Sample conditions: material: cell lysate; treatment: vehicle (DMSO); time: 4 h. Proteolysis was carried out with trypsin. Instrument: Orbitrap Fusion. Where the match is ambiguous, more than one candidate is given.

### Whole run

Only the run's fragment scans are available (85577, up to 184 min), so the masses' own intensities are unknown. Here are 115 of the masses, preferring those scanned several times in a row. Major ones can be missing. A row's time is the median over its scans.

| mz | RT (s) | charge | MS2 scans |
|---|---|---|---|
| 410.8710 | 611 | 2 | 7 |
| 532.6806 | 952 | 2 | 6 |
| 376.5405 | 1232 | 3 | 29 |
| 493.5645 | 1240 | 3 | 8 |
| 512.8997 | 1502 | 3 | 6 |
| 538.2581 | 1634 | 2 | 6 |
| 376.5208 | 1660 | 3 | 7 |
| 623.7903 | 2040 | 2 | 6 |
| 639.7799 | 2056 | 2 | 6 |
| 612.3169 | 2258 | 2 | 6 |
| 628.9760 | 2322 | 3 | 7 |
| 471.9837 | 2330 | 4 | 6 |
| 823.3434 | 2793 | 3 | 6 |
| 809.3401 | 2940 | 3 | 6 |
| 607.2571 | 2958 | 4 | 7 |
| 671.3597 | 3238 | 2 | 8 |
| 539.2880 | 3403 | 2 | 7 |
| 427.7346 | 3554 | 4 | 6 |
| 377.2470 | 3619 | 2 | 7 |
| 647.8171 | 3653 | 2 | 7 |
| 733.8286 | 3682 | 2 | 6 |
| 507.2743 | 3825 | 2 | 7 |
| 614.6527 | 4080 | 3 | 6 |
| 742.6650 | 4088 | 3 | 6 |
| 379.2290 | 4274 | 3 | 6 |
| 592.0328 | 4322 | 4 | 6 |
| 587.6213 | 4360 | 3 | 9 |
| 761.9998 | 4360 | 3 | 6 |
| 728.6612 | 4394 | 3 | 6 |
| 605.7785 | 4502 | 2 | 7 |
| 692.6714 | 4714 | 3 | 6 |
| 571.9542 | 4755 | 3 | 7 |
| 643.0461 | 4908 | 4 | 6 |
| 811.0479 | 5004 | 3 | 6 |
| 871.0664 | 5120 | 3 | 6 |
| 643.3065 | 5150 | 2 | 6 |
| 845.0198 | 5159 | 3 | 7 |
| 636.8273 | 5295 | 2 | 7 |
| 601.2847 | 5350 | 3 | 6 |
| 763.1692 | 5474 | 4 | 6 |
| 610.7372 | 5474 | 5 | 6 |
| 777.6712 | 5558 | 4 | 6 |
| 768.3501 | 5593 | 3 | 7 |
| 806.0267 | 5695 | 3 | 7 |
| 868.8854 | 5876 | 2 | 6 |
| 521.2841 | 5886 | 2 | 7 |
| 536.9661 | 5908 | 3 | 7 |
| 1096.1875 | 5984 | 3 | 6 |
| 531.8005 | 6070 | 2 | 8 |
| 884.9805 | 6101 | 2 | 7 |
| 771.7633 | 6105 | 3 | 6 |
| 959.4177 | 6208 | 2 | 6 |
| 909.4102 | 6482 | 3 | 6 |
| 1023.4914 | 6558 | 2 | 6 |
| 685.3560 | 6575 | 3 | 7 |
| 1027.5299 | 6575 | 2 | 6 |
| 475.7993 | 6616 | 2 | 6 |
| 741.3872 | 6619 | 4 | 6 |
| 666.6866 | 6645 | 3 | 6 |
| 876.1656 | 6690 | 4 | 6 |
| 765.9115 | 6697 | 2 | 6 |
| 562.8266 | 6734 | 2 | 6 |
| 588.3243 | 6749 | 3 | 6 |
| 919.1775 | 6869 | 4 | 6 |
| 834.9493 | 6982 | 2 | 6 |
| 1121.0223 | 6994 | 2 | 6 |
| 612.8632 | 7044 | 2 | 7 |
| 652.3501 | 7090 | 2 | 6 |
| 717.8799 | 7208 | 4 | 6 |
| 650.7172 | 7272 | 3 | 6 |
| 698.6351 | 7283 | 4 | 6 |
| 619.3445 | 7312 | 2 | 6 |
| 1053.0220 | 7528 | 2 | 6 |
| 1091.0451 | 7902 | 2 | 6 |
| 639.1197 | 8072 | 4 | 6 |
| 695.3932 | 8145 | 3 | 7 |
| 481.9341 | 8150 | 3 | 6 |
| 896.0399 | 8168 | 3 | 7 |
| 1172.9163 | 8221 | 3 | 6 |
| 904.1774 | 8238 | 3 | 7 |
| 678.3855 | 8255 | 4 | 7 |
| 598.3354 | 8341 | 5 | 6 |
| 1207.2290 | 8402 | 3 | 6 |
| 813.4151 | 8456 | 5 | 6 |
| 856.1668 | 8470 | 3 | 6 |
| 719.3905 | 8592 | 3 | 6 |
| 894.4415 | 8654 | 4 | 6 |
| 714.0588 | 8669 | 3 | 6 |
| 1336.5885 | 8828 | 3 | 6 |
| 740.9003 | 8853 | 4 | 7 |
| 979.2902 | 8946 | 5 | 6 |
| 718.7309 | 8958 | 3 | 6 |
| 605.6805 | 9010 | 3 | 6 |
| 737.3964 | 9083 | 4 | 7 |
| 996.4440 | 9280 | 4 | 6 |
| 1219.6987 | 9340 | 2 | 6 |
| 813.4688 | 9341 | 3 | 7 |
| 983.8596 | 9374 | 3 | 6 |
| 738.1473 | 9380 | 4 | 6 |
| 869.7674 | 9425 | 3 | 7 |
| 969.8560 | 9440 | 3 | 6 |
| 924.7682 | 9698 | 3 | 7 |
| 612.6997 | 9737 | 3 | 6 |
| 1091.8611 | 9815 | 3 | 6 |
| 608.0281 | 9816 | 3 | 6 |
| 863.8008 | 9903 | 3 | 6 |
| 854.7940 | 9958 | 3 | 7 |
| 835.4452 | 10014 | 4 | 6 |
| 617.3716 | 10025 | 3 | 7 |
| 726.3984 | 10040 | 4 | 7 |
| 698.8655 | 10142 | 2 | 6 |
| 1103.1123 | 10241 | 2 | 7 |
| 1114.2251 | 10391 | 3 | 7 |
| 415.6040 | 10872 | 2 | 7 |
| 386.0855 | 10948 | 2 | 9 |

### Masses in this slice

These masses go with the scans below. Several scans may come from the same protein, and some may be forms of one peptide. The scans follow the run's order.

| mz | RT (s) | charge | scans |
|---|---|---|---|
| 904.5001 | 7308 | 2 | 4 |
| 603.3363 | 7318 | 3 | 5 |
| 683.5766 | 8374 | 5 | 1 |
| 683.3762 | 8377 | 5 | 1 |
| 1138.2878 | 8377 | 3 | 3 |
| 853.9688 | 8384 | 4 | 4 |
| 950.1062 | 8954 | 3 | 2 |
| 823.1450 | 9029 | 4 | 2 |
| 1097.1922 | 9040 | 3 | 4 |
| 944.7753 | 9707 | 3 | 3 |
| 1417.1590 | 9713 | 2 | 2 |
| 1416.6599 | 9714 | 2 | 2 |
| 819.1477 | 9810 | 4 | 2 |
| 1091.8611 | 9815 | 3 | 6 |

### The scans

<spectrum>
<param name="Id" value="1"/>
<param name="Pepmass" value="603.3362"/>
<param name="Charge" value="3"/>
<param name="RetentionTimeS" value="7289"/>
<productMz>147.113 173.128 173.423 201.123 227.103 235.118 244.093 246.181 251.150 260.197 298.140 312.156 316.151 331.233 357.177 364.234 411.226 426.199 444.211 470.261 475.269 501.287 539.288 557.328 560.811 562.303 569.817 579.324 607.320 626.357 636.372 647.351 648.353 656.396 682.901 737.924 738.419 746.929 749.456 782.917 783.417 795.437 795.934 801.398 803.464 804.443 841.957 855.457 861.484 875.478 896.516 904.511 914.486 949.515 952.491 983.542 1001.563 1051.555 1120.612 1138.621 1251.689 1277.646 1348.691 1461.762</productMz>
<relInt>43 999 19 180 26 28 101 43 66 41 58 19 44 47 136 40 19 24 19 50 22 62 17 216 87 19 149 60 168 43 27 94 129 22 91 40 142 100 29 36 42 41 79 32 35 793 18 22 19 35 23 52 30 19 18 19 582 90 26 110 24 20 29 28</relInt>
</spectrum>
Fragment matches: 147.113 -> y1; 173.128 -> a2; 201.123 -> b2; 227.103 -> internal PE; 235.118 -> internal HP; 244.093 -> internal DQ; 251.150 -> internal LH; 260.197 -> y2; 298.140 -> b3-H2O; 316.151 -> b3; 331.233 -> y3; 357.177 -> internal LDQ; 364.234 -> internal LLH; 411.226 -> internal PEAL; 426.199 -> b4-H2O; 444.211 -> b4; 470.261 -> internal LDQL; 501.287 -> y9(2+); 557.328 -> y5; 560.811 -> y10-H2O(2+); 569.817 -> y10(2+); 626.357 -> y11(2+); 656.396 -> y6; 682.901 -> y12(2+); 737.924 -> y13-H2O(2+); 738.419 -> y13-NH3(2+); 746.929 -> y13(2+); 795.437 -> y14-H2O(2+); 795.934 -> y14-NH3(2+); 803.464 -> y7; 804.443 -> y14(2+); 904.511 -> y8; 1001.563 -> y9; 1120.612 -> y10-H2O; 1138.621 -> y10
Potential peptides:
1) SLDQLLHPTFVPEALK | confident, 99%
Protein: Pyruvate, phosphate dikinase (ppdK, A0A3E2VQK9, Enterocloster citroniae)

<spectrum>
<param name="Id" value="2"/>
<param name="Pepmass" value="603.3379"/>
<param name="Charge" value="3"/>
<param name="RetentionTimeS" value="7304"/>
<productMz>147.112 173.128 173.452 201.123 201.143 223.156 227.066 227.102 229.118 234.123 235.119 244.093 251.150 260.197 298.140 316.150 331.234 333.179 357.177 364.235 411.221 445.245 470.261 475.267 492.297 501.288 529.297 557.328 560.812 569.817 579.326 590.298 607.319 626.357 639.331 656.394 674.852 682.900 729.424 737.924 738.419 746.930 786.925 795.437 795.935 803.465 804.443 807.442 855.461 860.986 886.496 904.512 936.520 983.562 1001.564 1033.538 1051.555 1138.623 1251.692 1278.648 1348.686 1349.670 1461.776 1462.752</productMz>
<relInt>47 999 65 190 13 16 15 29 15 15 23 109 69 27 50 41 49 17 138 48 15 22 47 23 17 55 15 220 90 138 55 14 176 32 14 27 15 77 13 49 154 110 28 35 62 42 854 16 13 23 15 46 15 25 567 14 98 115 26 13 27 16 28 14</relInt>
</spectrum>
Same precursor as scan 1 and at about the same time. Recurring here: that scan's y9, y9(2+), y10, y10(2+), y11(2+), y12(2+), y13(2+) and y14(2+).
Fragment matches: 147.112 -> y1; 173.128 -> a2; 201.123 -> b2; 223.156 -> internal LH-CO; 227.102 -> internal PE; 229.118 -> internal LD; 235.119 -> internal HP; 244.093 -> internal DQ; 251.150 -> internal LH; 260.197 -> y2; 298.140 -> b3-H2O; 316.150 -> b3; 331.234 -> y3; 357.177 -> internal LDQ; 364.235 -> internal LLH; 411.221 -> internal PEAL; 445.245 -> internal PTFV; 470.261 -> internal LDQL; 501.288 -> y9(2+); 557.328 -> y5; 560.812 -> y10-H2O(2+); 569.817 -> y10(2+); 626.357 -> y11(2+); 656.394 -> y6; 682.900 -> y12(2+); 737.924 -> y13-H2O(2+); 738.419 -> y13-NH3(2+); 746.930 -> y13(2+); 795.437 -> y14-H2O(2+); 795.935 -> y14-NH3(2+); 803.465 -> y7; 804.443 -> y14(2+); 807.442 -> b7; 860.986 -> y15(2+); 886.496 -> y8-H2O; 904.512 -> y8; 983.562 -> y9-H2O; 1001.564 -> y9; 1138.623 -> y10
Potential peptides:
1) SLDQLLHPTFVPEALK | confident, 99%
Protein: Pyruvate, phosphate dikinase (ppdK, A0A3E2VQK9, Enterocloster citroniae)

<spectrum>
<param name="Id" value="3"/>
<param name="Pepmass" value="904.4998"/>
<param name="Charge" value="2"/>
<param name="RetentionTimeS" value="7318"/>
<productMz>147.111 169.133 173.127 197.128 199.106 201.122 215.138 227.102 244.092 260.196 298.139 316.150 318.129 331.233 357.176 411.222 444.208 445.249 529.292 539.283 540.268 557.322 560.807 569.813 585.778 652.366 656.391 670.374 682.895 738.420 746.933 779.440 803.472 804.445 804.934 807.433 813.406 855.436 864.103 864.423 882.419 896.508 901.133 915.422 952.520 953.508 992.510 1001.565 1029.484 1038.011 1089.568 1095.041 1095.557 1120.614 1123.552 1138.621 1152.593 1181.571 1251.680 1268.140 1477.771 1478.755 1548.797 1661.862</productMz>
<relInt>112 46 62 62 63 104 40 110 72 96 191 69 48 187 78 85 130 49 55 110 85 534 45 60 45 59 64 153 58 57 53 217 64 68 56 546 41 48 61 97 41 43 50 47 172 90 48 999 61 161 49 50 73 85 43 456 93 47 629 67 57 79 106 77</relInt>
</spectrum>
Same neutral mass as scan 1, at another charge and at about the same time. Shared peaks include that scan's y6, y7, y9, y10, y10(2+), y12(2+), y13(2+) and y14(2+).
Fragment matches: 147.111 -> y1; 169.133 -> internal VP-CO; 173.127 -> a2; 197.128 -> internal VP; 199.106 -> internal PT; 201.122 -> b2; 227.102 -> internal PE; 244.092 -> internal DQ; 260.196 -> y2; 298.139 -> b3-H2O; 316.150 -> b3; 331.233 -> y3; 357.176 -> internal LDQ; 411.222 -> internal PEAL; 444.208 -> b4; 539.283 -> b5-H2O; 540.268 -> b5-NH3; 557.322 -> y5; 560.807 -> y10-H2O(2+); 569.813 -> y10(2+); 652.366 -> b6-H2O; 656.391 -> y6; 670.374 -> b6; 682.895 -> y12(2+); 738.420 -> y13-NH3(2+); 746.933 -> y13(2+); 779.440 -> a7; 803.472 -> y7; 804.445 -> y14(2+); 807.433 -> b7; 1001.565 -> y9; 1120.614 -> y10-H2O; 1138.621 -> y10; 1152.593 -> b10; 1251.680 -> b11; 1477.771 -> b13; 1548.797 -> b14; 1661.862 -> b15
Potential peptides:
1) SLDQLLHPTFVPEALK | confident, 99%
Protein: Pyruvate, phosphate dikinase (ppdK, A0A3E2VQK9, Enterocloster citroniae)

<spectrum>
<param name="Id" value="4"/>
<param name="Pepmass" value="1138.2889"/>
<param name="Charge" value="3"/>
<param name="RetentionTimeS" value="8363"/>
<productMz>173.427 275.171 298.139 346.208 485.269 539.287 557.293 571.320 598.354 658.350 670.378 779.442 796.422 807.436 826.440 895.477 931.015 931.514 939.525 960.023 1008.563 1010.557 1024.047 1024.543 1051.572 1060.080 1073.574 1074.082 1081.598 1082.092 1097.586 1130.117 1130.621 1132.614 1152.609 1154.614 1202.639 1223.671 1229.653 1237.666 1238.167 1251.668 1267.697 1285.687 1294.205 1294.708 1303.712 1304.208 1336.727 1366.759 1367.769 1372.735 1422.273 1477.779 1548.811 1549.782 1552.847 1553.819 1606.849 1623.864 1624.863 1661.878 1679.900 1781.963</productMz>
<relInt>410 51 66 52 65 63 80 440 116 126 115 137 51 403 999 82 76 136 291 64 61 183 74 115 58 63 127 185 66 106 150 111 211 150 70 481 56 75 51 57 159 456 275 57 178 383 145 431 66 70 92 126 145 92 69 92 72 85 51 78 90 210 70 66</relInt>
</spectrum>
Compared with scan 2, this peptide measures about 1604.85 Da heavier. Recurring here: scan 2's b7. Shifted by that mass, divided by the ion's charge: scan 2's y9(2+) to 1303.712 (y28(2+) here), y14(2+) to 1606.849 (y33(2+) here).
Fragment matches: 275.171 -> y3; 298.139 -> b3-H2O; 346.208 -> y4; 539.287 -> b5-H2O; 557.293 -> b5; 571.320 -> y7; 658.350 -> y8; 670.378 -> b6; 779.442 -> a7; 807.436 -> b7; 826.440 -> y10; 931.015 -> b17(2+); 931.514 -> b17(2+) iso1; 939.525 -> y11; 960.023 -> y22-NH3(2+); 1010.557 -> y12; 1024.047 -> b19(2+); 1024.543 -> y23-NH3(2+); 1073.574 -> b20(2+); 1074.082 -> b20(2+) iso1; 1081.598 -> y24(2+); 1082.092 -> y24(2+) iso1; 1097.586 -> y13; 1130.117 -> b21(2+); 1130.621 -> b21(2+) iso1; 1132.614 -> p-NH3(3+); 1152.609 -> b10; 1154.614 -> y14; 1223.671 -> a11; 1237.666 -> b24(2+); 1238.167 -> b24(2+) iso1; 1251.668 -> b11; 1267.697 -> y15; 1285.687 -> b25-NH3(2+); 1294.205 -> b25(2+); 1294.708 -> y28-H2O(2+); 1303.712 -> y28(2+); 1304.208 -> y28(2+) iso1; 1366.759 -> y16; 1367.769 -> y16 iso1; 1477.779 -> b13; 1548.811 -> b14; 1552.847 -> y18; 1606.849 -> y33(2+); 1623.864 -> y19; 1624.863 -> b34-H2O(2+); 1661.878 -> b15
Potential peptides:
1) SLDQLLHPTFVPEALKAGEVIGSALPASPGAAAGK | confident, 99%
Protein: Pyruvate, phosphate dikinase (ppdK, A0A3E2VQK9, Enterocloster citroniae)

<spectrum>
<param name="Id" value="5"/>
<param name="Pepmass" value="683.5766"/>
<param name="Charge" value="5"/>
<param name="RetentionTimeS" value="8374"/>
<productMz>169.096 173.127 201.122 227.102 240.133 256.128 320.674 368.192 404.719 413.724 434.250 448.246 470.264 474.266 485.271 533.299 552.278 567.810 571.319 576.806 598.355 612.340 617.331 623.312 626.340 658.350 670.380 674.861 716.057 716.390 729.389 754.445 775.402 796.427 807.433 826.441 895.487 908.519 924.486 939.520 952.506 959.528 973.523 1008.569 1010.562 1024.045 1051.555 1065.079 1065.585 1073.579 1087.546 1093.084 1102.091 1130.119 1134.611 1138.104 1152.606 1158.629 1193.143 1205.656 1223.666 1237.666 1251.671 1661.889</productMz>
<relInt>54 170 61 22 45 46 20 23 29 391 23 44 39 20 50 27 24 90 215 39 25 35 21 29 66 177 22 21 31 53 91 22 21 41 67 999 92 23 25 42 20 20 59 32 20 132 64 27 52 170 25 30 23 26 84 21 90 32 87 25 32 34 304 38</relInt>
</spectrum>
Fragment matches: 169.096 -> internal PA; 173.127 -> a2; 201.122 -> b2; 227.102 -> internal PE; 256.128 -> internal PAS; 320.674 -> y8-H2O(2+); 368.192 -> internal PGAAA; 404.719 -> y10-H2O(2+); 413.724 -> y10(2+); 470.264 -> y11(2+); 474.266 -> y6; 571.319 -> y7; 576.806 -> b10(2+); 617.331 -> b11-H2O(2+); 626.340 -> b11(2+); 658.350 -> y8; 670.380 -> b6; 674.861 -> b12(2+); 716.057 -> b20(3+); 716.390 -> b20(3+) iso1; 729.389 -> y9; 807.433 -> b7; 826.441 -> y10; 895.487 -> b16(2+); 939.520 -> y11; 959.528 -> b18(2+); 1010.562 -> y12; 1024.045 -> b19(2+); 1073.579 -> b20(2+); 1130.119 -> b21(2+); 1152.606 -> b10; 1158.629 -> b22(2+); 1193.143 -> b23-H2O(2+); 1237.666 -> b24(2+); 1251.671 -> b11; 1661.889 -> b15
Potential peptides:
1) SLDQLLHPTFVPEALKAGEVIGSALPASPGAAAGK with an M+1 precursor | confident, 99%
Protein: Pyruvate, phosphate dikinase (ppdK, A0A3E2VQK9, Enterocloster citroniae)

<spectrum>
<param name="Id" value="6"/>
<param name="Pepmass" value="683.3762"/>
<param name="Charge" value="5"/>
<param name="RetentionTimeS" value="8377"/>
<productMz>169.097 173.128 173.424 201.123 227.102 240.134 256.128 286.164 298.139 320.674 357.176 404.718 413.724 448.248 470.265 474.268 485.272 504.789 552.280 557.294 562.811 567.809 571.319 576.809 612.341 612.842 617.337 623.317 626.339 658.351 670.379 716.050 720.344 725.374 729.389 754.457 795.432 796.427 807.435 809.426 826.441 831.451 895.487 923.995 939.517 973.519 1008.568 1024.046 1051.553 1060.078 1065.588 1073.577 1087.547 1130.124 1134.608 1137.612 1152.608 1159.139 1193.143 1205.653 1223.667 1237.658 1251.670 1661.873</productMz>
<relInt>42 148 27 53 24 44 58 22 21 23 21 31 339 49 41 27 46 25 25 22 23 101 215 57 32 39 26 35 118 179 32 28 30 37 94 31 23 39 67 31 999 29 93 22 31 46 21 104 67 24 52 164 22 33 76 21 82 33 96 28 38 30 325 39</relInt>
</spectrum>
Same neutral mass as scan 4, in a different charge state and at about the same time. Recurring here: that scan's b19(2+), b20(2+), b21(2+), b24(2+), y7, y8, y10 and y11.
Fragment matches: 169.097 -> internal PA; 173.128 -> a2; 201.123 -> b2; 227.102 -> internal PE; 256.128 -> internal PAS; 286.164 -> y7(2+); 298.139 -> b3-H2O; 320.674 -> y8-H2O(2+); 357.176 -> internal LDQ; 404.718 -> y10-H2O(2+); 413.724 -> y10(2+); 470.265 -> y11(2+); 474.268 -> y6; 557.294 -> b5; 567.809 -> b10-H2O(2+); 571.319 -> y7; 576.809 -> b10(2+); 617.337 -> b11-H2O(2+); 626.339 -> b11(2+); 658.351 -> y8; 670.379 -> b6; 716.050 -> b20(3+); 729.389 -> y9; 807.435 -> b7; 809.426 -> y10-NH3; 826.441 -> y10; 831.451 -> b15(2+); 895.487 -> b16(2+); 939.517 -> y11; 1024.046 -> b19(2+); 1073.577 -> b20(2+); 1130.124 -> b21(2+); 1134.608 -> b10-H2O; 1152.608 -> b10; 1193.143 -> b23-H2O(2+); 1237.658 -> b24(2+); 1251.670 -> b11; 1661.873 -> b15
Potential peptides:
1) SLDQLLHPTFVPEALKAGEVIGSALPASPGAAAGK | confident, 99%
Protein: Pyruvate, phosphate dikinase (ppdK, A0A3E2VQK9, Enterocloster citroniae)

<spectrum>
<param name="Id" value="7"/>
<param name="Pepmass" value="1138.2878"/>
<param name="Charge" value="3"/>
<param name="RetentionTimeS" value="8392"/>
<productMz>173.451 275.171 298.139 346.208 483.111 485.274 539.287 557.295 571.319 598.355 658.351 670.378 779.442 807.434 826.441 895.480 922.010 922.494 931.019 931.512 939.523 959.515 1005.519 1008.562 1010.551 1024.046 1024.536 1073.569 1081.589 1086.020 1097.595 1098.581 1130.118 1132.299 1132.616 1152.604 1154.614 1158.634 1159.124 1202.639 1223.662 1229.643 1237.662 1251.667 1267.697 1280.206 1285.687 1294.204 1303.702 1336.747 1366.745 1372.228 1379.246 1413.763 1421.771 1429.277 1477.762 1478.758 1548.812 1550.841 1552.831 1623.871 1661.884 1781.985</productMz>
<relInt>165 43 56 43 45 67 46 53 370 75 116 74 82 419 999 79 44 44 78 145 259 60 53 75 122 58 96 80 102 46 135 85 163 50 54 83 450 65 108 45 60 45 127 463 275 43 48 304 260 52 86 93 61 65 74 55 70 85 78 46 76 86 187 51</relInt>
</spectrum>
Same neutral mass as scan 6, in a different charge state and at about the same time. Shared peaks include that scan's b19(2+), b20(2+), b21(2+), b24(2+), y7, y8, y10 and y11.
Fragment matches: 275.171 -> y3; 298.139 -> b3-H2O; 346.208 -> y4; 539.287 -> b5-H2O; 557.295 -> b5; 571.319 -> y7; 658.351 -> y8; 670.378 -> b6; 779.442 -> a7; 807.434 -> b7; 826.441 -> y10; 922.010 -> b17-H2O(2+); 922.494 -> y11-NH3; 931.019 -> b17(2+); 939.523 -> y11; 959.515 -> b18(2+); 1005.519 -> b9; 1010.551 -> y12; 1024.046 -> b19(2+); 1073.569 -> b20(2+); 1081.589 -> y24(2+); 1097.595 -> y13; 1130.118 -> b21(2+); 1132.616 -> p-NH3(3+); 1152.604 -> b10; 1154.614 -> y14; 1158.634 -> b22(2+); 1237.662 -> b24(2+); 1251.667 -> b11; 1267.697 -> y15; 1285.687 -> b25-NH3(2+); 1294.204 -> b25(2+); 1303.702 -> y28(2+); 1372.228 -> y29(2+); 1421.771 -> b28(2+); 1477.762 -> b13; 1478.758 -> b13 iso1; 1548.812 -> b14; 1552.831 -> y18; 1623.871 -> y19; 1661.884 -> b15
Potential peptides:
1) SLDQLLHPTFVPEALKAGEVIGSALPASPGAAAGK | confident, 99%
Protein: Pyruvate, phosphate dikinase (ppdK, A0A3E2VQK9, Enterocloster citroniae)

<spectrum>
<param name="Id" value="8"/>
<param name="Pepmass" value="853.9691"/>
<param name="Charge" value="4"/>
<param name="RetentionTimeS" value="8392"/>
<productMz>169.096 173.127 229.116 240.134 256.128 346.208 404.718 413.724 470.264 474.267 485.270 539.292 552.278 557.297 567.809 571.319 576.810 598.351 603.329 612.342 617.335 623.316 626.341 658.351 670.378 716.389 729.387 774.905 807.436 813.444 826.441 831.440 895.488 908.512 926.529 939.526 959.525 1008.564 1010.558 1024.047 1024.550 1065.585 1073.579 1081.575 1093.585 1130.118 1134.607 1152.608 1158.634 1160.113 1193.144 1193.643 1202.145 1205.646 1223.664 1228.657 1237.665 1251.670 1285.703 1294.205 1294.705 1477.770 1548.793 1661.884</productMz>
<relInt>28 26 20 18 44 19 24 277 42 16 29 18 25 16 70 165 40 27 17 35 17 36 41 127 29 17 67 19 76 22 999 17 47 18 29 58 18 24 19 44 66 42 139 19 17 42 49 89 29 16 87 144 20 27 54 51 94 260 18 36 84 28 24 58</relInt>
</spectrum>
The same neutral mass as scan 4, in a different charge state and at about the same time. Recurring here: that scan's b24(2+), b25(2+), y4, y7, y8, y10, y11 and y12.
Fragment matches: 169.096 -> internal PA; 173.127 -> a2; 229.116 -> internal LD; 256.128 -> internal PAS; 346.208 -> y4; 404.718 -> y10-H2O(2+); 413.724 -> y10(2+); 470.264 -> y11(2+); 474.267 -> y6; 557.297 -> b5; 567.809 -> b10-H2O(2+); 571.319 -> y7; 576.810 -> b10(2+); 617.335 -> b11-H2O(2+); 626.341 -> b11(2+); 658.351 -> y8; 670.378 -> b6; 729.387 -> y9; 774.905 -> b14(2+); 807.436 -> b7; 826.441 -> y10; 831.440 -> b15(2+); 895.488 -> b16(2+); 939.526 -> y11; 959.525 -> b18(2+); 1010.558 -> y12; 1024.047 -> b19(2+); 1024.550 -> y23-NH3(2+); 1073.579 -> b20(2+); 1130.118 -> b21(2+); 1134.607 -> b10-H2O; 1152.608 -> b10; 1158.634 -> b22(2+); 1193.144 -> b23-H2O(2+); 1193.643 -> b23-NH3(2+); 1202.145 -> b23(2+); 1228.657 -> b24-H2O(2+); 1237.665 -> b24(2+); 1251.670 -> b11; 1285.703 -> b25-NH3(2+); 1294.205 -> b25(2+); 1294.705 -> y28-H2O(2+); 1477.770 -> b13; 1548.793 -> b14; 1661.884 -> b15
Potential peptides:
1) SLDQLLHPTFVPEALKAGEVIGSALPASPGAAAGK | confident, 99%
Protein: Pyruvate, phosphate dikinase (ppdK, A0A3E2VQK9, Enterocloster citroniae)

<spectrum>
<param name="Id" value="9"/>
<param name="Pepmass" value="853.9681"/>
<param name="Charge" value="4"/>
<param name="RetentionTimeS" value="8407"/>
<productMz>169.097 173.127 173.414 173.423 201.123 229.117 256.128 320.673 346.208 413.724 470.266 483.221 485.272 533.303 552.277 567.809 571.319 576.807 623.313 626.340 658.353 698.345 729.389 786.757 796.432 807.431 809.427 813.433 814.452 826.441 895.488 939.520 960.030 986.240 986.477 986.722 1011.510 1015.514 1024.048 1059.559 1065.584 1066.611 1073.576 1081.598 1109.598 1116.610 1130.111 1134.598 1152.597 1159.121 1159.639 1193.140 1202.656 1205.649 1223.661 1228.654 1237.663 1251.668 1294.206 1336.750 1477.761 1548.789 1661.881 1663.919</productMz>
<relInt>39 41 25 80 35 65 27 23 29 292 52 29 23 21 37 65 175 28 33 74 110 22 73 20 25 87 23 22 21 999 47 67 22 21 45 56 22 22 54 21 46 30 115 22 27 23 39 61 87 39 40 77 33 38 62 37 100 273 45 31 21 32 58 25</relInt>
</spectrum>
The same neutral mass as scan 6, in a different charge state. Recurring here: scan 6's b24(2+), y7, y8, y9, y10, y10(2+), y11 and y11(2+).
Fragment matches: 169.097 -> internal PA; 173.127 -> a2; 201.123 -> b2; 229.117 -> internal LD; 256.128 -> internal PAS; 320.673 -> y8-H2O(2+); 346.208 -> y4; 413.724 -> y10(2+); 470.266 -> y11(2+); 567.809 -> b10-H2O(2+); 571.319 -> y7; 576.807 -> b10(2+); 626.340 -> b11(2+); 658.353 -> y8; 729.389 -> y9; 807.431 -> b7; 809.427 -> y10-NH3; 826.441 -> y10; 895.488 -> b16(2+); 939.520 -> y11; 960.030 -> y22-NH3(2+); 1015.514 -> b19-NH3(2+); 1024.048 -> b19(2+); 1073.576 -> b20(2+); 1081.598 -> y24(2+); 1130.111 -> b21(2+); 1134.598 -> b10-H2O; 1152.597 -> b10; 1193.140 -> b23-H2O(2+); 1228.654 -> b24-H2O(2+); 1237.663 -> b24(2+); 1251.668 -> b11; 1294.206 -> b25(2+); 1477.761 -> b13; 1548.789 -> b14; 1661.881 -> b15
Potential peptides:
1) SLDQLLHPTFVPEALKAGEVIGSALPASPGAAAGK | confident, 99%
Protein: Pyruvate, phosphate dikinase (ppdK, A0A3E2VQK9, Enterocloster citroniae)

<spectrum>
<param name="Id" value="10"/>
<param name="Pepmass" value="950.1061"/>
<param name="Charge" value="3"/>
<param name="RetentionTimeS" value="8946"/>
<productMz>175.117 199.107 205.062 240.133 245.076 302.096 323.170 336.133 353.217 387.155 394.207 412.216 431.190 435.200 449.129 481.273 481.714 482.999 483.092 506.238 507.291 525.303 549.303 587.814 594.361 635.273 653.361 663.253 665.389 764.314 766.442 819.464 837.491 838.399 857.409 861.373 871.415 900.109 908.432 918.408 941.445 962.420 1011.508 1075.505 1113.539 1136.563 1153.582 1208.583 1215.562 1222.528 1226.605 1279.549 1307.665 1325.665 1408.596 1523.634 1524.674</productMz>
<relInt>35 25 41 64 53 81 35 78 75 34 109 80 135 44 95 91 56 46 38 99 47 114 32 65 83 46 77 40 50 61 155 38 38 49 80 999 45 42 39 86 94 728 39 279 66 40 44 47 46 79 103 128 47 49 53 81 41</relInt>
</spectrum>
Fragment matches: 175.117 -> y1; 199.107 -> internal TP; 205.062 -> internal GM[+15.9949]; 240.133 -> internal APA; 245.076 -> internal DE; 302.096 -> internal DEG; 323.170 -> b4-H2O; 336.133 -> y2; 353.217 -> internal PAAI; 394.207 -> b5-H2O; 412.216 -> b5; 431.190 -> y7(2+); 435.200 -> y3; 449.129 -> internal DEGM[+15.9949]; 481.273 -> internal PAAIQ; 481.714 -> y8(2+); 506.238 -> y4; 507.291 -> b6-H2O; 525.303 -> b6; 594.361 -> internal PAAIQI; 635.273 -> y5; 653.361 -> b7; 764.314 -> y6; 766.442 -> b8; 819.464 -> b9-H2O; 837.491 -> b9; 861.373 -> y7; 962.420 -> y8; 1075.505 -> y9; 1113.539 -> b11; 1208.583 -> b12-H2O; 1215.562 -> y11-CH4SO; 1222.528 -> y10; 1226.605 -> b12; 1279.549 -> y11; 1307.665 -> b13-H2O; 1325.665 -> b13; 1408.596 -> y12; 1523.634 -> y13
Potential peptides:
1) TAPAAIQIAC[+58.0055]DLVDEGM[+15.9949]ITPEEAVC[+58.0055]R | fairly confident, 90%
Protein: Pyruvate, phosphate dikinase (ppdK, A0A3E2VQK9, Enterocloster citroniae)

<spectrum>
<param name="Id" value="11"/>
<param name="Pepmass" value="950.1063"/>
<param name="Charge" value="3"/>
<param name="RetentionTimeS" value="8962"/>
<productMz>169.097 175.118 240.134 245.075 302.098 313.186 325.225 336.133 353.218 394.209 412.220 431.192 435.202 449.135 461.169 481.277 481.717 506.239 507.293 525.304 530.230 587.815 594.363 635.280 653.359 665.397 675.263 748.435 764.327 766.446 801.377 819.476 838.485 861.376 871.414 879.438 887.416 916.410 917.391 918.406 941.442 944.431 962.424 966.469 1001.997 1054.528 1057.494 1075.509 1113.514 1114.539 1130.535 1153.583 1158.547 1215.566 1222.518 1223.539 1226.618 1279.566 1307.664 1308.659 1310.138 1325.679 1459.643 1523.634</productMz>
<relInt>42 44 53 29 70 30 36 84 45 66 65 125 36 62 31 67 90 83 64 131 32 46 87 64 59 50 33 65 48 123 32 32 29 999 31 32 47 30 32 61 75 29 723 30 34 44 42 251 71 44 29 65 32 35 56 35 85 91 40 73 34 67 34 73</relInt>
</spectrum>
Same precursor as scan 10 and at about the same time. The peaks in common include scan 10's y6, y7, y7(2+), y8, y8(2+), y9, y11 and y13.
Fragment matches: 169.097 -> internal AP; 175.118 -> y1; 240.134 -> internal APA; 245.075 -> internal DE; 302.098 -> internal DEG; 313.186 -> internal AIQ; 336.133 -> y2; 353.218 -> internal PAAI; 394.209 -> b5-H2O; 412.220 -> b5; 431.192 -> y7(2+); 435.202 -> y3; 449.135 -> internal DEGM[+15.9949]; 461.169 -> internal IAC[+58.0055]D; 481.277 -> internal PAAIQ; 481.717 -> y8(2+); 506.239 -> y4; 507.293 -> b6-H2O; 525.304 -> b6; 594.363 -> internal PAAIQI; 635.280 -> y5; 653.359 -> b7; 748.435 -> b8-H2O; 764.327 -> y6; 766.446 -> b8; 819.476 -> b9-H2O; 861.376 -> y7; 917.391 -> y16-NH3(2+); 944.431 -> p-NH3(3+); 962.424 -> y8; 1057.494 -> y9-H2O; 1075.509 -> y9; 1113.514 -> b11; 1158.547 -> y10-CH4SO; 1215.566 -> y11-CH4SO; 1226.618 -> b12; 1279.566 -> y11; 1307.664 -> b13-H2O; 1308.659 -> b13-NH3; 1325.679 -> b13; 1459.643 -> y13-CH4SO; 1523.634 -> y13
Potential peptides:
1) TAPAAIQIAC[+58.0055]DLVDEGM[+15.9949]ITPEEAVC[+58.0055]R | fairly confident, 90%
Protein: Pyruvate, phosphate dikinase (ppdK, A0A3E2VQK9, Enterocloster citroniae)

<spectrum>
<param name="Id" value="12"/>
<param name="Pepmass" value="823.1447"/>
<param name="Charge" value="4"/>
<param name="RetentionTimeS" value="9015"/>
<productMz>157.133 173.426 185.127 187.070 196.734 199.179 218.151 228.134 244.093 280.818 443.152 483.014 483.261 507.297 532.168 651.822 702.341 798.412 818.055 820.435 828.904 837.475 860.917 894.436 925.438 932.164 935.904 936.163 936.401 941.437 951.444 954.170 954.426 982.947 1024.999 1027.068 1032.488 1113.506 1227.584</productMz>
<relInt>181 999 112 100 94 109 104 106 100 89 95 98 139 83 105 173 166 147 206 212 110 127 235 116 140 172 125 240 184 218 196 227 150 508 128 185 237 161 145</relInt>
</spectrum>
Relative to scan 11, the neutral mass is about 441.25 Da heavier. Recurring here: scan 11's b11. Moved by the same mass, divided by the ion's charge: scan 11's y7(2+) to 651.822 (y11(2+) here), y8(2+) to 702.341 (y12(2+) here).
Fragment matches: 218.151 -> y2; 507.297 -> b6-H2O; 651.822 -> y11(2+); 702.341 -> y12(2+); 837.475 -> b9; 860.917 -> y15(2+); 925.438 -> y16(2+); 982.947 -> y17(2+); 1032.488 -> y18(2+); 1113.506 -> b11
Potential peptides:
1) TAPAAIQIAC[+58.0055]DLVDEGM[+15.9949]ITPEEAVC[+58.0055]RIEAK | fairly confident, 90%
Protein: Pyruvate, phosphate dikinase (ppdK, A0A3E2VQK9, Enterocloster citroniae)

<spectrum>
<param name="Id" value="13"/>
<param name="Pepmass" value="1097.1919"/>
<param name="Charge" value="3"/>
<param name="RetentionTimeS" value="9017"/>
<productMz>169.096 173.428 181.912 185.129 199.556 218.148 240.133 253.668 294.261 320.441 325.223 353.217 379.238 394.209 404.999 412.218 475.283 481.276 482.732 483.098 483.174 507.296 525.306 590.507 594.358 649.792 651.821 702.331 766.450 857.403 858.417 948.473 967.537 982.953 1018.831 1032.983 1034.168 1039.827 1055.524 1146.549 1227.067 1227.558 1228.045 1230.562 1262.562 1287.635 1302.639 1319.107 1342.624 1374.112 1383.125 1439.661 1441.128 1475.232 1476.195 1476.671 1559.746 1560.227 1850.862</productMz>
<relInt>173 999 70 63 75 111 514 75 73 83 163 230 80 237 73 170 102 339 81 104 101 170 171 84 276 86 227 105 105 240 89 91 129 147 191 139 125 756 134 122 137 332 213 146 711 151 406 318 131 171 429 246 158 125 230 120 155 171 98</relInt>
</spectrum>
Same neutral mass as scan 12, at another charge and at about the same time. Shared peaks include scan 12's y2, y11(2+) and y17(2+).
Fragment matches: 218.148 -> y2; 240.133 -> internal APA; 353.217 -> internal PAAI; 394.209 -> b5-H2O; 412.218 -> b5; 481.276 -> internal PAAIQ; 507.296 -> b6-H2O; 525.306 -> b6; 594.358 -> internal PAAIQI; 651.821 -> y11(2+); 766.450 -> b8; 982.953 -> y17(2+); 1039.827 -> y28(3+); 1146.549 -> y20(2+); 1227.067 -> y21(2+); 1227.558 -> y21(2+) iso1; 1230.562 -> y22-CH4SO(2+); 1262.562 -> y22(2+); 1302.639 -> y11; 1319.107 -> y23(2+); 1374.112 -> y24-H2O(2+); 1383.125 -> y24(2+); 1439.661 -> y25(2+)
Potential peptides:
1) TAPAAIQIAC[+58.0055]DLVDEGM[+15.9949]ITPEEAVC[+58.0055]RIEAK | fairly confident, 90%
Protein: Pyruvate, phosphate dikinase (ppdK, A0A3E2VQK9, Enterocloster citroniae)

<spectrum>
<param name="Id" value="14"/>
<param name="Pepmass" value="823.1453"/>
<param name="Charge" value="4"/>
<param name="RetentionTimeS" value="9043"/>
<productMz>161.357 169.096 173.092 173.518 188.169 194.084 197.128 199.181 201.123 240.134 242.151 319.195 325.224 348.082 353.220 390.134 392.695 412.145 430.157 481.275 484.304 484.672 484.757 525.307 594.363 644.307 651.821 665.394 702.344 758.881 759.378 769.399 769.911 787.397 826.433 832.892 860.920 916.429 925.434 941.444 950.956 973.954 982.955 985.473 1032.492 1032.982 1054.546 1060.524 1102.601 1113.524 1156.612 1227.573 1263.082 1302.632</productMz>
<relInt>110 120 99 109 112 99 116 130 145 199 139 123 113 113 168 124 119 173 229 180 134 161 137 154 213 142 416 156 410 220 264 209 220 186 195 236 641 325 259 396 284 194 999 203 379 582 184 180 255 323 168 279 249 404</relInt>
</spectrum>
The same neutral mass as scan 13, in a different charge state and at about the same time. The peaks in common include that scan's b6, y11, y11(2+) and y17(2+).
Fragment matches: 169.096 -> internal AP; 173.092 -> b2; 201.123 -> y2-NH3; 240.134 -> internal APA; 242.151 -> a3; 353.220 -> internal PAAI; 390.134 -> internal C[+58.0055]DL; 481.275 -> internal PAAIQ; 525.307 -> b6; 594.363 -> internal PAAIQI; 651.821 -> y11(2+); 702.344 -> y12(2+); 758.881 -> y13(2+); 759.378 -> y6-H2O; 860.920 -> y15(2+); 916.429 -> y16-H2O(2+); 925.434 -> y16(2+); 950.956 -> y17-CH4SO(2+); 973.954 -> y17-H2O(2+); 982.955 -> y17(2+); 1032.492 -> y18(2+); 1113.524 -> b11; 1302.632 -> y11
Potential peptides:
1) TAPAAIQIAC[+58.0055]DLVDEGM[+15.9949]ITPEEAVC[+58.0055]RIEAK | fairly confident, 90%
Protein: Pyruvate, phosphate dikinase (ppdK, A0A3E2VQK9, Enterocloster citroniae)

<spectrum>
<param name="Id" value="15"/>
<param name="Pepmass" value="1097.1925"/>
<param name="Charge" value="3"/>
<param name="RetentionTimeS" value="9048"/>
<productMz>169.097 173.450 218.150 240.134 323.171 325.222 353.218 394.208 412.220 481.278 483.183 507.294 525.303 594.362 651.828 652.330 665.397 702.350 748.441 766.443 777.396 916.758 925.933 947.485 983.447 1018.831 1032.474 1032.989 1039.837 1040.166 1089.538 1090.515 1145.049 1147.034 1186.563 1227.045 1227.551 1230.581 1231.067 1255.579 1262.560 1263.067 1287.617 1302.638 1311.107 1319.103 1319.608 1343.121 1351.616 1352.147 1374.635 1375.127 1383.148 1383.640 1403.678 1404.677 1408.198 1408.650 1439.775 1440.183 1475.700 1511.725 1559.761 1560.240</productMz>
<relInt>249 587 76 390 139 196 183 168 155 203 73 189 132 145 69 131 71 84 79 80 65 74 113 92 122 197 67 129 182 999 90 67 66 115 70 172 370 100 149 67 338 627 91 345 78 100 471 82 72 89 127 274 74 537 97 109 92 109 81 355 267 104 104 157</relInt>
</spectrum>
The same precursor as scan 13. The peaks in common include that scan's b8, y2, y11, y11(2+), y21(2+), y22(2+), y23(2+) and y24(2+).
Fragment matches: 218.150 -> y2; 240.134 -> internal APA; 323.171 -> b4-H2O; 353.218 -> internal PAAI; 394.208 -> b5-H2O; 412.220 -> b5; 481.278 -> internal PAAIQ; 507.294 -> b6-H2O; 525.303 -> b6; 594.362 -> internal PAAIQI; 651.828 -> y11(2+); 702.350 -> y12(2+); 748.441 -> b8-H2O; 766.443 -> b8; 777.396 -> y6; 947.485 -> y8; 1032.474 -> y18(2+); 1227.045 -> y21(2+); 1227.551 -> y21(2+) iso1; 1262.560 -> y22(2+); 1263.067 -> y22(2+) iso1; 1302.638 -> y11; 1319.103 -> y23(2+); 1374.635 -> y24-NH3(2+); 1375.127 -> y24-NH3(2+) iso1; 1383.148 -> y24(2+); 1403.678 -> y12; 1404.677 -> y12 iso1
Potential peptides:
1) TAPAAIQIAC[+58.0055]DLVDEGM[+15.9949]ITPEEAVC[+58.0055]RIEAK | fairly confident, 90%
Protein: Pyruvate, phosphate dikinase (ppdK, A0A3E2VQK9, Enterocloster citroniae)

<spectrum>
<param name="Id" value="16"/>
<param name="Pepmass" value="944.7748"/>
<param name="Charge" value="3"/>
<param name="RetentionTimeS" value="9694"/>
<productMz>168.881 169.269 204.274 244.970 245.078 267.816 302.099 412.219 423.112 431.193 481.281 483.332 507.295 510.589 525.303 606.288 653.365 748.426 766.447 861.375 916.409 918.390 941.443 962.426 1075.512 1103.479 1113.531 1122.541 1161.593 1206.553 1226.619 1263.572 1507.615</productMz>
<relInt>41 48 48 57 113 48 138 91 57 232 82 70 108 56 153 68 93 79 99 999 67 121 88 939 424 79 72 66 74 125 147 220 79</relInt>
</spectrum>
Relative to scan 10, the neutral mass is about 15.99 Da lighter. Recurring here: that scan's b7, b8, b11, b12, y7, y7(2+), y8 and y9. Moved by the same mass: scan 10's y10 to 1206.553, y11 to 1263.572.
Fragment matches: 245.078 -> internal DE; 302.099 -> internal DEG; 412.219 -> b5; 431.193 -> y7(2+); 481.281 -> internal PAAIQ; 507.295 -> b6-H2O; 525.303 -> b6; 653.365 -> b7; 766.447 -> b8; 861.375 -> y7; 962.426 -> y8; 1075.512 -> y9; 1113.531 -> b11; 1206.553 -> y10; 1226.619 -> b12; 1263.572 -> y11
Potential peptides:
1) TAPAAIQIAC[+58.0055]DLVDEGMITPEEAVC[+58.0055]R | fairly confident, 90%
Protein: Pyruvate, phosphate dikinase (ppdK, A0A3E2VQK9, Enterocloster citroniae)

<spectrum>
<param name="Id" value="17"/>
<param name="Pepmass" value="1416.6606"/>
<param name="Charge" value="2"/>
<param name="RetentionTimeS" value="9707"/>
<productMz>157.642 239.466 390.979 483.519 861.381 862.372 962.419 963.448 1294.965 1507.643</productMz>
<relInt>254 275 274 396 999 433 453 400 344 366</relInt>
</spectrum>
Relative to scan 10, this peptide measures about 15.99 Da lighter. Recurring here: scan 10's y7 and y8. Shifted by that mass: that scan's y13 to 1507.643.
Fragment matches: 861.381 -> y7; 962.419 -> y8; 1507.643 -> y13
Potential peptides:
1) TAPAAIQIAC[+58.0055]DLVDEGMITPEEAVC[+58.0055]R | tentative, 60%
Protein: Pyruvate, phosphate dikinase (ppdK, A0A3E2VQK9, Enterocloster citroniae), if the peptide is right

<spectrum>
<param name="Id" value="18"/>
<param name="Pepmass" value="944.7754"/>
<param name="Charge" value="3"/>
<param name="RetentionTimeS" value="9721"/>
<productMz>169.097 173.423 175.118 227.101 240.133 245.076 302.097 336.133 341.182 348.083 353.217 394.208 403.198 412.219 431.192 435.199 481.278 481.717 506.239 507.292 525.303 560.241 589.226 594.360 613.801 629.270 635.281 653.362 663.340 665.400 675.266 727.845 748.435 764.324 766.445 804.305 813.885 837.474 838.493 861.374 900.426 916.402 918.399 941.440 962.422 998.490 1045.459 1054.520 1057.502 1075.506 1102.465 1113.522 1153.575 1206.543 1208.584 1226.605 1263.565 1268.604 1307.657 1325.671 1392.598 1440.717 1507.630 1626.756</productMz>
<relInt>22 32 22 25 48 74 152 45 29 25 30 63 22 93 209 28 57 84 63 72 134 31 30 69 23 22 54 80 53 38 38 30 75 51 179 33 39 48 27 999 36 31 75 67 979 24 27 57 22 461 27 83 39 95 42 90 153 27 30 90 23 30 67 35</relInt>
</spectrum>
Same precursor as scan 16 and at about the same time. Recurring here: that scan's b11, b12, y7, y7(2+), y8, y9, y10 and y11.
Fragment matches: 169.097 -> internal AP; 175.118 -> y1; 227.101 -> internal PE; 240.133 -> internal APA; 245.076 -> internal DE; 302.097 -> internal DEG; 336.133 -> y2; 341.182 -> b4; 348.083 -> internal AC[+58.0055]D; 353.217 -> internal PAAI; 394.208 -> b5-H2O; 403.198 -> internal GMIT; 412.219 -> b5; 431.192 -> y7(2+); 435.199 -> y3; 481.278 -> internal PAAIQ; 481.717 -> y8(2+); 506.239 -> y4; 507.292 -> b6-H2O; 525.303 -> b6; 594.360 -> internal PAAIQI; 635.281 -> y5; 653.362 -> b7; 748.435 -> b8-H2O; 764.324 -> y6; 766.445 -> b8; 837.474 -> b9; 861.374 -> y7; 962.422 -> y8; 998.490 -> b10; 1057.502 -> y9-H2O; 1075.506 -> y9; 1113.522 -> b11; 1206.543 -> y10; 1208.584 -> b12-H2O; 1226.605 -> b12; 1263.565 -> y11; 1307.657 -> b13-H2O; 1325.671 -> b13; 1392.598 -> y12; 1440.717 -> b14; 1507.630 -> y13; 1626.756 -> b16
Potential peptides:
1) TAPAAIQIAC[+58.0055]DLVDEGMITPEEAVC[+58.0055]R | fairly confident, 90%
Protein: Pyruvate, phosphate dikinase (ppdK, A0A3E2VQK9, Enterocloster citroniae)

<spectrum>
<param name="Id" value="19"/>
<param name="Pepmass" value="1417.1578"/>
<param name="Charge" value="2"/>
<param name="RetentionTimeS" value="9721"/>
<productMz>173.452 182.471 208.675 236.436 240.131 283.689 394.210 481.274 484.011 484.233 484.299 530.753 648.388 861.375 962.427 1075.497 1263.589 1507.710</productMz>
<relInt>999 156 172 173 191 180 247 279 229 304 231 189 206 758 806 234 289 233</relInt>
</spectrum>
Fragment matches: 394.210 -> b5-H2O; 481.274 -> internal PAAIQ; 861.375 -> y7; 962.427 -> y8; 1075.497 -> y9; 1263.589 -> y11
Potential peptides:
1) TAPAAIQIAC[+58.0055]DLVDEGMITPEEAVC[+58.0055]R with an M+1 precursor | tentative, 60%
Protein: Pyruvate, phosphate dikinase (ppdK, A0A3E2VQK9, Enterocloster citroniae), if the peptide is right

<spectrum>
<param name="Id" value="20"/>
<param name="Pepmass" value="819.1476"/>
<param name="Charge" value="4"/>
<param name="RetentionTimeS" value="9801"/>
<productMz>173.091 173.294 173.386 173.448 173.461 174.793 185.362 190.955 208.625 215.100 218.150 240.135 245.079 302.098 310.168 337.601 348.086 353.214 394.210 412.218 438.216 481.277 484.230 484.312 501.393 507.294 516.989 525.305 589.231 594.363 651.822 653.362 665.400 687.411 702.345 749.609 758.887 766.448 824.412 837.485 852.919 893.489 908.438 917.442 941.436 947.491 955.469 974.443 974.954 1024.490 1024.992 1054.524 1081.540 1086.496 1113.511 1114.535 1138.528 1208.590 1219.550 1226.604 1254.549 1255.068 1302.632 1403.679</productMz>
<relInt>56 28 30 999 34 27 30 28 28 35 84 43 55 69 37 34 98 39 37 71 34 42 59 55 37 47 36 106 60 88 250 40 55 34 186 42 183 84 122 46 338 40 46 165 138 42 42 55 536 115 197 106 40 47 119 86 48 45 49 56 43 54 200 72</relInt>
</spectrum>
Relative to scan 12, this peptide measures about 15.99 Da lighter. The peaks in common include scan 12's b9, b11, y2, y11(2+) and y12(2+). Shifted by that mass, divided by the ion's charge: scan 12's y15(2+) to 852.919, y16(2+) to 917.442, y17(2+) to 974.954, y18(2+) to 1024.490.
Fragment matches: 173.091 -> b2; 218.150 -> y2; 240.135 -> internal APA; 245.079 -> internal DE; 302.098 -> internal DEG; 348.086 -> internal AC[+58.0055]D; 394.210 -> b5-H2O; 412.218 -> b5; 481.277 -> internal PAAIQ; 507.294 -> b6-H2O; 525.305 -> b6; 594.363 -> internal PAAIQI; 651.822 -> y11(2+); 653.362 -> b7; 702.345 -> y12(2+); 758.887 -> y13(2+); 766.448 -> b8; 824.412 -> y14(2+); 837.485 -> b9; 852.919 -> y15(2+); 908.438 -> y16-H2O(2+); 917.442 -> y16(2+); 947.491 -> y8; 974.954 -> y17(2+); 1024.490 -> y18(2+); 1024.992 -> y18(2+) iso1; 1113.511 -> b11; 1138.528 -> y20(2+); 1208.590 -> b12-H2O; 1226.604 -> b12; 1254.549 -> y22(2+); 1302.632 -> y11; 1403.679 -> y12
Potential peptides:
1) TAPAAIQIAC[+58.0055]DLVDEGMITPEEAVC[+58.0055]RIEAK | fairly confident, 90%
Protein: Pyruvate, phosphate dikinase (ppdK, A0A3E2VQK9, Enterocloster citroniae)

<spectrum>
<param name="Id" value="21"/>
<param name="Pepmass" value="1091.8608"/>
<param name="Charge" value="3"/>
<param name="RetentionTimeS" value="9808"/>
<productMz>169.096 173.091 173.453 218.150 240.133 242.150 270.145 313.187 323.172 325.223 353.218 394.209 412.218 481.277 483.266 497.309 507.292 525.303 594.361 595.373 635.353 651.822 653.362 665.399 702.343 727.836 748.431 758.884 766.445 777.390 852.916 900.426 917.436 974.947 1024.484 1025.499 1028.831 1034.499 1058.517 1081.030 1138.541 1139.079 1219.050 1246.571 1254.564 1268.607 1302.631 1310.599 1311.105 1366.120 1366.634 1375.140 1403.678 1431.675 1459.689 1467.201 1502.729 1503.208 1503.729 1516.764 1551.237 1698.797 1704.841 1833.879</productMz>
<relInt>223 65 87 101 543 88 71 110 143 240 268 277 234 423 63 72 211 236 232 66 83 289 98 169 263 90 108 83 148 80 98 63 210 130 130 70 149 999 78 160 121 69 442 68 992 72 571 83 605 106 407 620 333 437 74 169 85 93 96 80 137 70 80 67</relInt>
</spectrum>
The same neutral mass as scan 20, in a different charge state and at about the same time. Recurring here: scan 20's y12(2+), y13(2+), y15(2+), y16(2+), y17(2+), y18(2+), y20(2+) and y22(2+).
Fragment matches: 169.096 -> internal AP; 173.091 -> b2; 218.150 -> y2; 240.133 -> internal APA; 242.150 -> a3; 270.145 -> b3; 313.187 -> internal AIQ; 323.172 -> b4-H2O; 353.218 -> internal PAAI; 394.209 -> b5-H2O; 412.218 -> b5; 481.277 -> internal PAAIQ; 497.309 -> a6; 507.292 -> b6-H2O; 525.303 -> b6; 594.361 -> internal PAAIQI; 635.353 -> b7-H2O; 651.822 -> y11(2+); 653.362 -> b7; 702.343 -> y12(2+); 748.431 -> b8-H2O; 758.884 -> y13(2+); 766.445 -> b8; 777.390 -> y6; 852.916 -> y15(2+); 917.436 -> y16(2+); 974.947 -> y17(2+); 1024.484 -> y18(2+); 1034.499 -> y28(3+); 1058.517 -> y9-H2O; 1081.030 -> y19(2+); 1138.541 -> y20(2+); 1219.050 -> y21(2+); 1254.564 -> y22(2+); 1302.631 -> y11; 1311.105 -> y23(2+); 1366.120 -> y24-H2O(2+); 1366.634 -> y24-NH3(2+); 1375.140 -> y24(2+); 1403.678 -> y12; 1431.675 -> y25(2+); 1467.201 -> y26(2+); 1502.729 -> y27(2+); 1516.764 -> y13; 1551.237 -> y28(2+); 1704.841 -> y15; 1833.879 -> y16
Potential peptides:
1) TAPAAIQIAC[+58.0055]DLVDEGMITPEEAVC[+58.0055]RIEAK | fairly confident, 90%
Protein: Pyruvate, phosphate dikinase (ppdK, A0A3E2VQK9, Enterocloster citroniae)

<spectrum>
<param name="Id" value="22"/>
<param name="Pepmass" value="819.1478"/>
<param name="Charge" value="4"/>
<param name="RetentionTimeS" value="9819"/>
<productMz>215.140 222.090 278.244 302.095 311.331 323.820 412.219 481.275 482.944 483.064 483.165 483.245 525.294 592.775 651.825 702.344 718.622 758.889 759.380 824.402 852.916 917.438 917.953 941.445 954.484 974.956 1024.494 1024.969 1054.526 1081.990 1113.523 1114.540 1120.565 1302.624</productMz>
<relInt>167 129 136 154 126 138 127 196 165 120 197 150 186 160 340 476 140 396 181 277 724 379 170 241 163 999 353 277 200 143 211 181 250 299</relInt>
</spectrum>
The same precursor as scan 20 and at about the same time. The peaks in common include that scan's y11(2+), y12(2+), y13(2+), y14(2+), y15(2+), y16(2+), y17(2+) and y18(2+).
Fragment matches: 215.140 -> internal IT; 302.095 -> internal DEG; 412.219 -> b5; 481.275 -> internal PAAIQ; 525.294 -> b6; 651.825 -> y11(2+); 702.344 -> y12(2+); 758.889 -> y13(2+); 759.380 -> y20(3+); 824.402 -> y14(2+); 852.916 -> y15(2+); 917.438 -> y16(2+); 974.956 -> y17(2+); 1024.494 -> y18(2+); 1113.523 -> b11; 1302.624 -> y11
Potential peptides:
1) TAPAAIQIAC[+58.0055]DLVDEGMITPEEAVC[+58.0055]RIEAK | fairly confident, 90%
Protein: Pyruvate, phosphate dikinase (ppdK, A0A3E2VQK9, Enterocloster citroniae)

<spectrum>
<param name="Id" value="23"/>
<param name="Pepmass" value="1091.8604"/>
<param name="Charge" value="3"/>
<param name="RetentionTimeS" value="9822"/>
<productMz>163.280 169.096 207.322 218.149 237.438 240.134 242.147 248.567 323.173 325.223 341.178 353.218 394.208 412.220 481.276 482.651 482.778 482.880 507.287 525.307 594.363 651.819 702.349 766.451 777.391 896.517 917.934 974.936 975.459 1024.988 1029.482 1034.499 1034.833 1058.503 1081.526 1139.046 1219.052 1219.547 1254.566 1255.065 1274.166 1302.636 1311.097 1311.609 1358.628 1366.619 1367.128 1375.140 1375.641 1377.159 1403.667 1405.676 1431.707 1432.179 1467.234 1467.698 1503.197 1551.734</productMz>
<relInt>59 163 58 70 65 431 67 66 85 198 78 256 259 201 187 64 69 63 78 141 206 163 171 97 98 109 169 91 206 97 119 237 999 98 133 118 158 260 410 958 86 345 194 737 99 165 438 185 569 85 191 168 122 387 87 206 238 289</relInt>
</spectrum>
Same precursor as scan 21 and at about the same time. Recurring here: that scan's y12(2+), y17(2+), y21(2+), y22(2+), y23(2+), y24(2+), y25(2+) and y28(3+).
Fragment matches: 218.149 -> y2; 240.134 -> internal APA; 242.147 -> a3; 323.173 -> b4-H2O; 341.178 -> b4; 353.218 -> internal PAAI; 394.208 -> b5-H2O; 412.220 -> b5; 481.276 -> internal PAAIQ; 507.287 -> b6-H2O; 525.307 -> b6; 594.363 -> internal PAAIQI; 651.819 -> y11(2+); 702.349 -> y12(2+); 766.451 -> b8; 777.391 -> y6; 974.936 -> y17(2+); 1034.499 -> y28(3+); 1219.052 -> y21(2+); 1219.547 -> y21(2+) iso1; 1254.566 -> y22(2+); 1255.065 -> y22(2+) iso1; 1302.636 -> y11; 1311.097 -> y23(2+); 1366.619 -> y24-NH3(2+); 1367.128 -> y24-NH3(2+) iso1; 1375.140 -> y24(2+); 1375.641 -> y24(2+) iso1; 1403.667 -> y12; 1431.707 -> y25(2+); 1551.734 -> b15-H2O
Potential peptides:
1) TAPAAIQIAC[+58.0055]DLVDEGMITPEEAVC[+58.0055]RIEAK | fairly confident, 90%
Protein: Pyruvate, phosphate dikinase (ppdK, A0A3E2VQK9, Enterocloster citroniae)

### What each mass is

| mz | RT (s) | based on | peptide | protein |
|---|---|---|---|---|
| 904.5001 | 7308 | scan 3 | SLDQLLHPTFVPEALK | ppdK |
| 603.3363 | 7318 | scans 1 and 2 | SLDQLLHPTFVPEALK | ppdK |
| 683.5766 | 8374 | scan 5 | SLDQLLHPTFVPEALKAGEVIGSALPASPGAAAGK with an M+1 precursor | ppdK |
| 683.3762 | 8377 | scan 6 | SLDQLLHPTFVPEALKAGEVIGSALPASPGAAAGK | ppdK |
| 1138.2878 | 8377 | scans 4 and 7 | SLDQLLHPTFVPEALKAGEVIGSALPASPGAAAGK | ppdK |
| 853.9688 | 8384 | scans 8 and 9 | SLDQLLHPTFVPEALKAGEVIGSALPASPGAAAGK | ppdK |
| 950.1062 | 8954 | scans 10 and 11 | TAPAAIQIAC[+58.0055]DLVDEGM[+15.9949]ITPEEAVC[+58.0055]R | ppdK |
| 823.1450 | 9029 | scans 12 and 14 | TAPAAIQIAC[+58.0055]DLVDEGM[+15.9949]ITPEEAVC[+58.0055]RIEAK | ppdK |
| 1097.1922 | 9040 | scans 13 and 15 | TAPAAIQIAC[+58.0055]DLVDEGM[+15.9949]ITPEEAVC[+58.0055]RIEAK | ppdK |
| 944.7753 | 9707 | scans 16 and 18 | TAPAAIQIAC[+58.0055]DLVDEGMITPEEAVC[+58.0055]R | ppdK |
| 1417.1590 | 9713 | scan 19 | TAPAAIQIAC[+58.0055]DLVDEGMITPEEAVC[+58.0055]R with an M+1 precursor (uncertain) | ppdK, if the peptide is right |
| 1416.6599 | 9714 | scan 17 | TAPAAIQIAC[+58.0055]DLVDEGMITPEEAVC[+58.0055]R (uncertain) | ppdK, if the peptide is right |
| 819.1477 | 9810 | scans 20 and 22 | TAPAAIQIAC[+58.0055]DLVDEGMITPEEAVC[+58.0055]RIEAK | ppdK |
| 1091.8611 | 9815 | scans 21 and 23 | TAPAAIQIAC[+58.0055]DLVDEGMITPEEAVC[+58.0055]RIEAK | ppdK |

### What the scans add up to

- Scans 1, 2, 3, 4, 5, 6, 7, 8, 9, 10, 11, 12, 13, 14, 15, 16, 18, 20, 21, 22 and 23: 4 peptides of Pyruvate, phosphate dikinase (ppdK, A0A3E2VQK9, Enterocloster citroniae). These scans cover residues 342-406 of its 876 residues. Scans 17 and 19 may belong here too.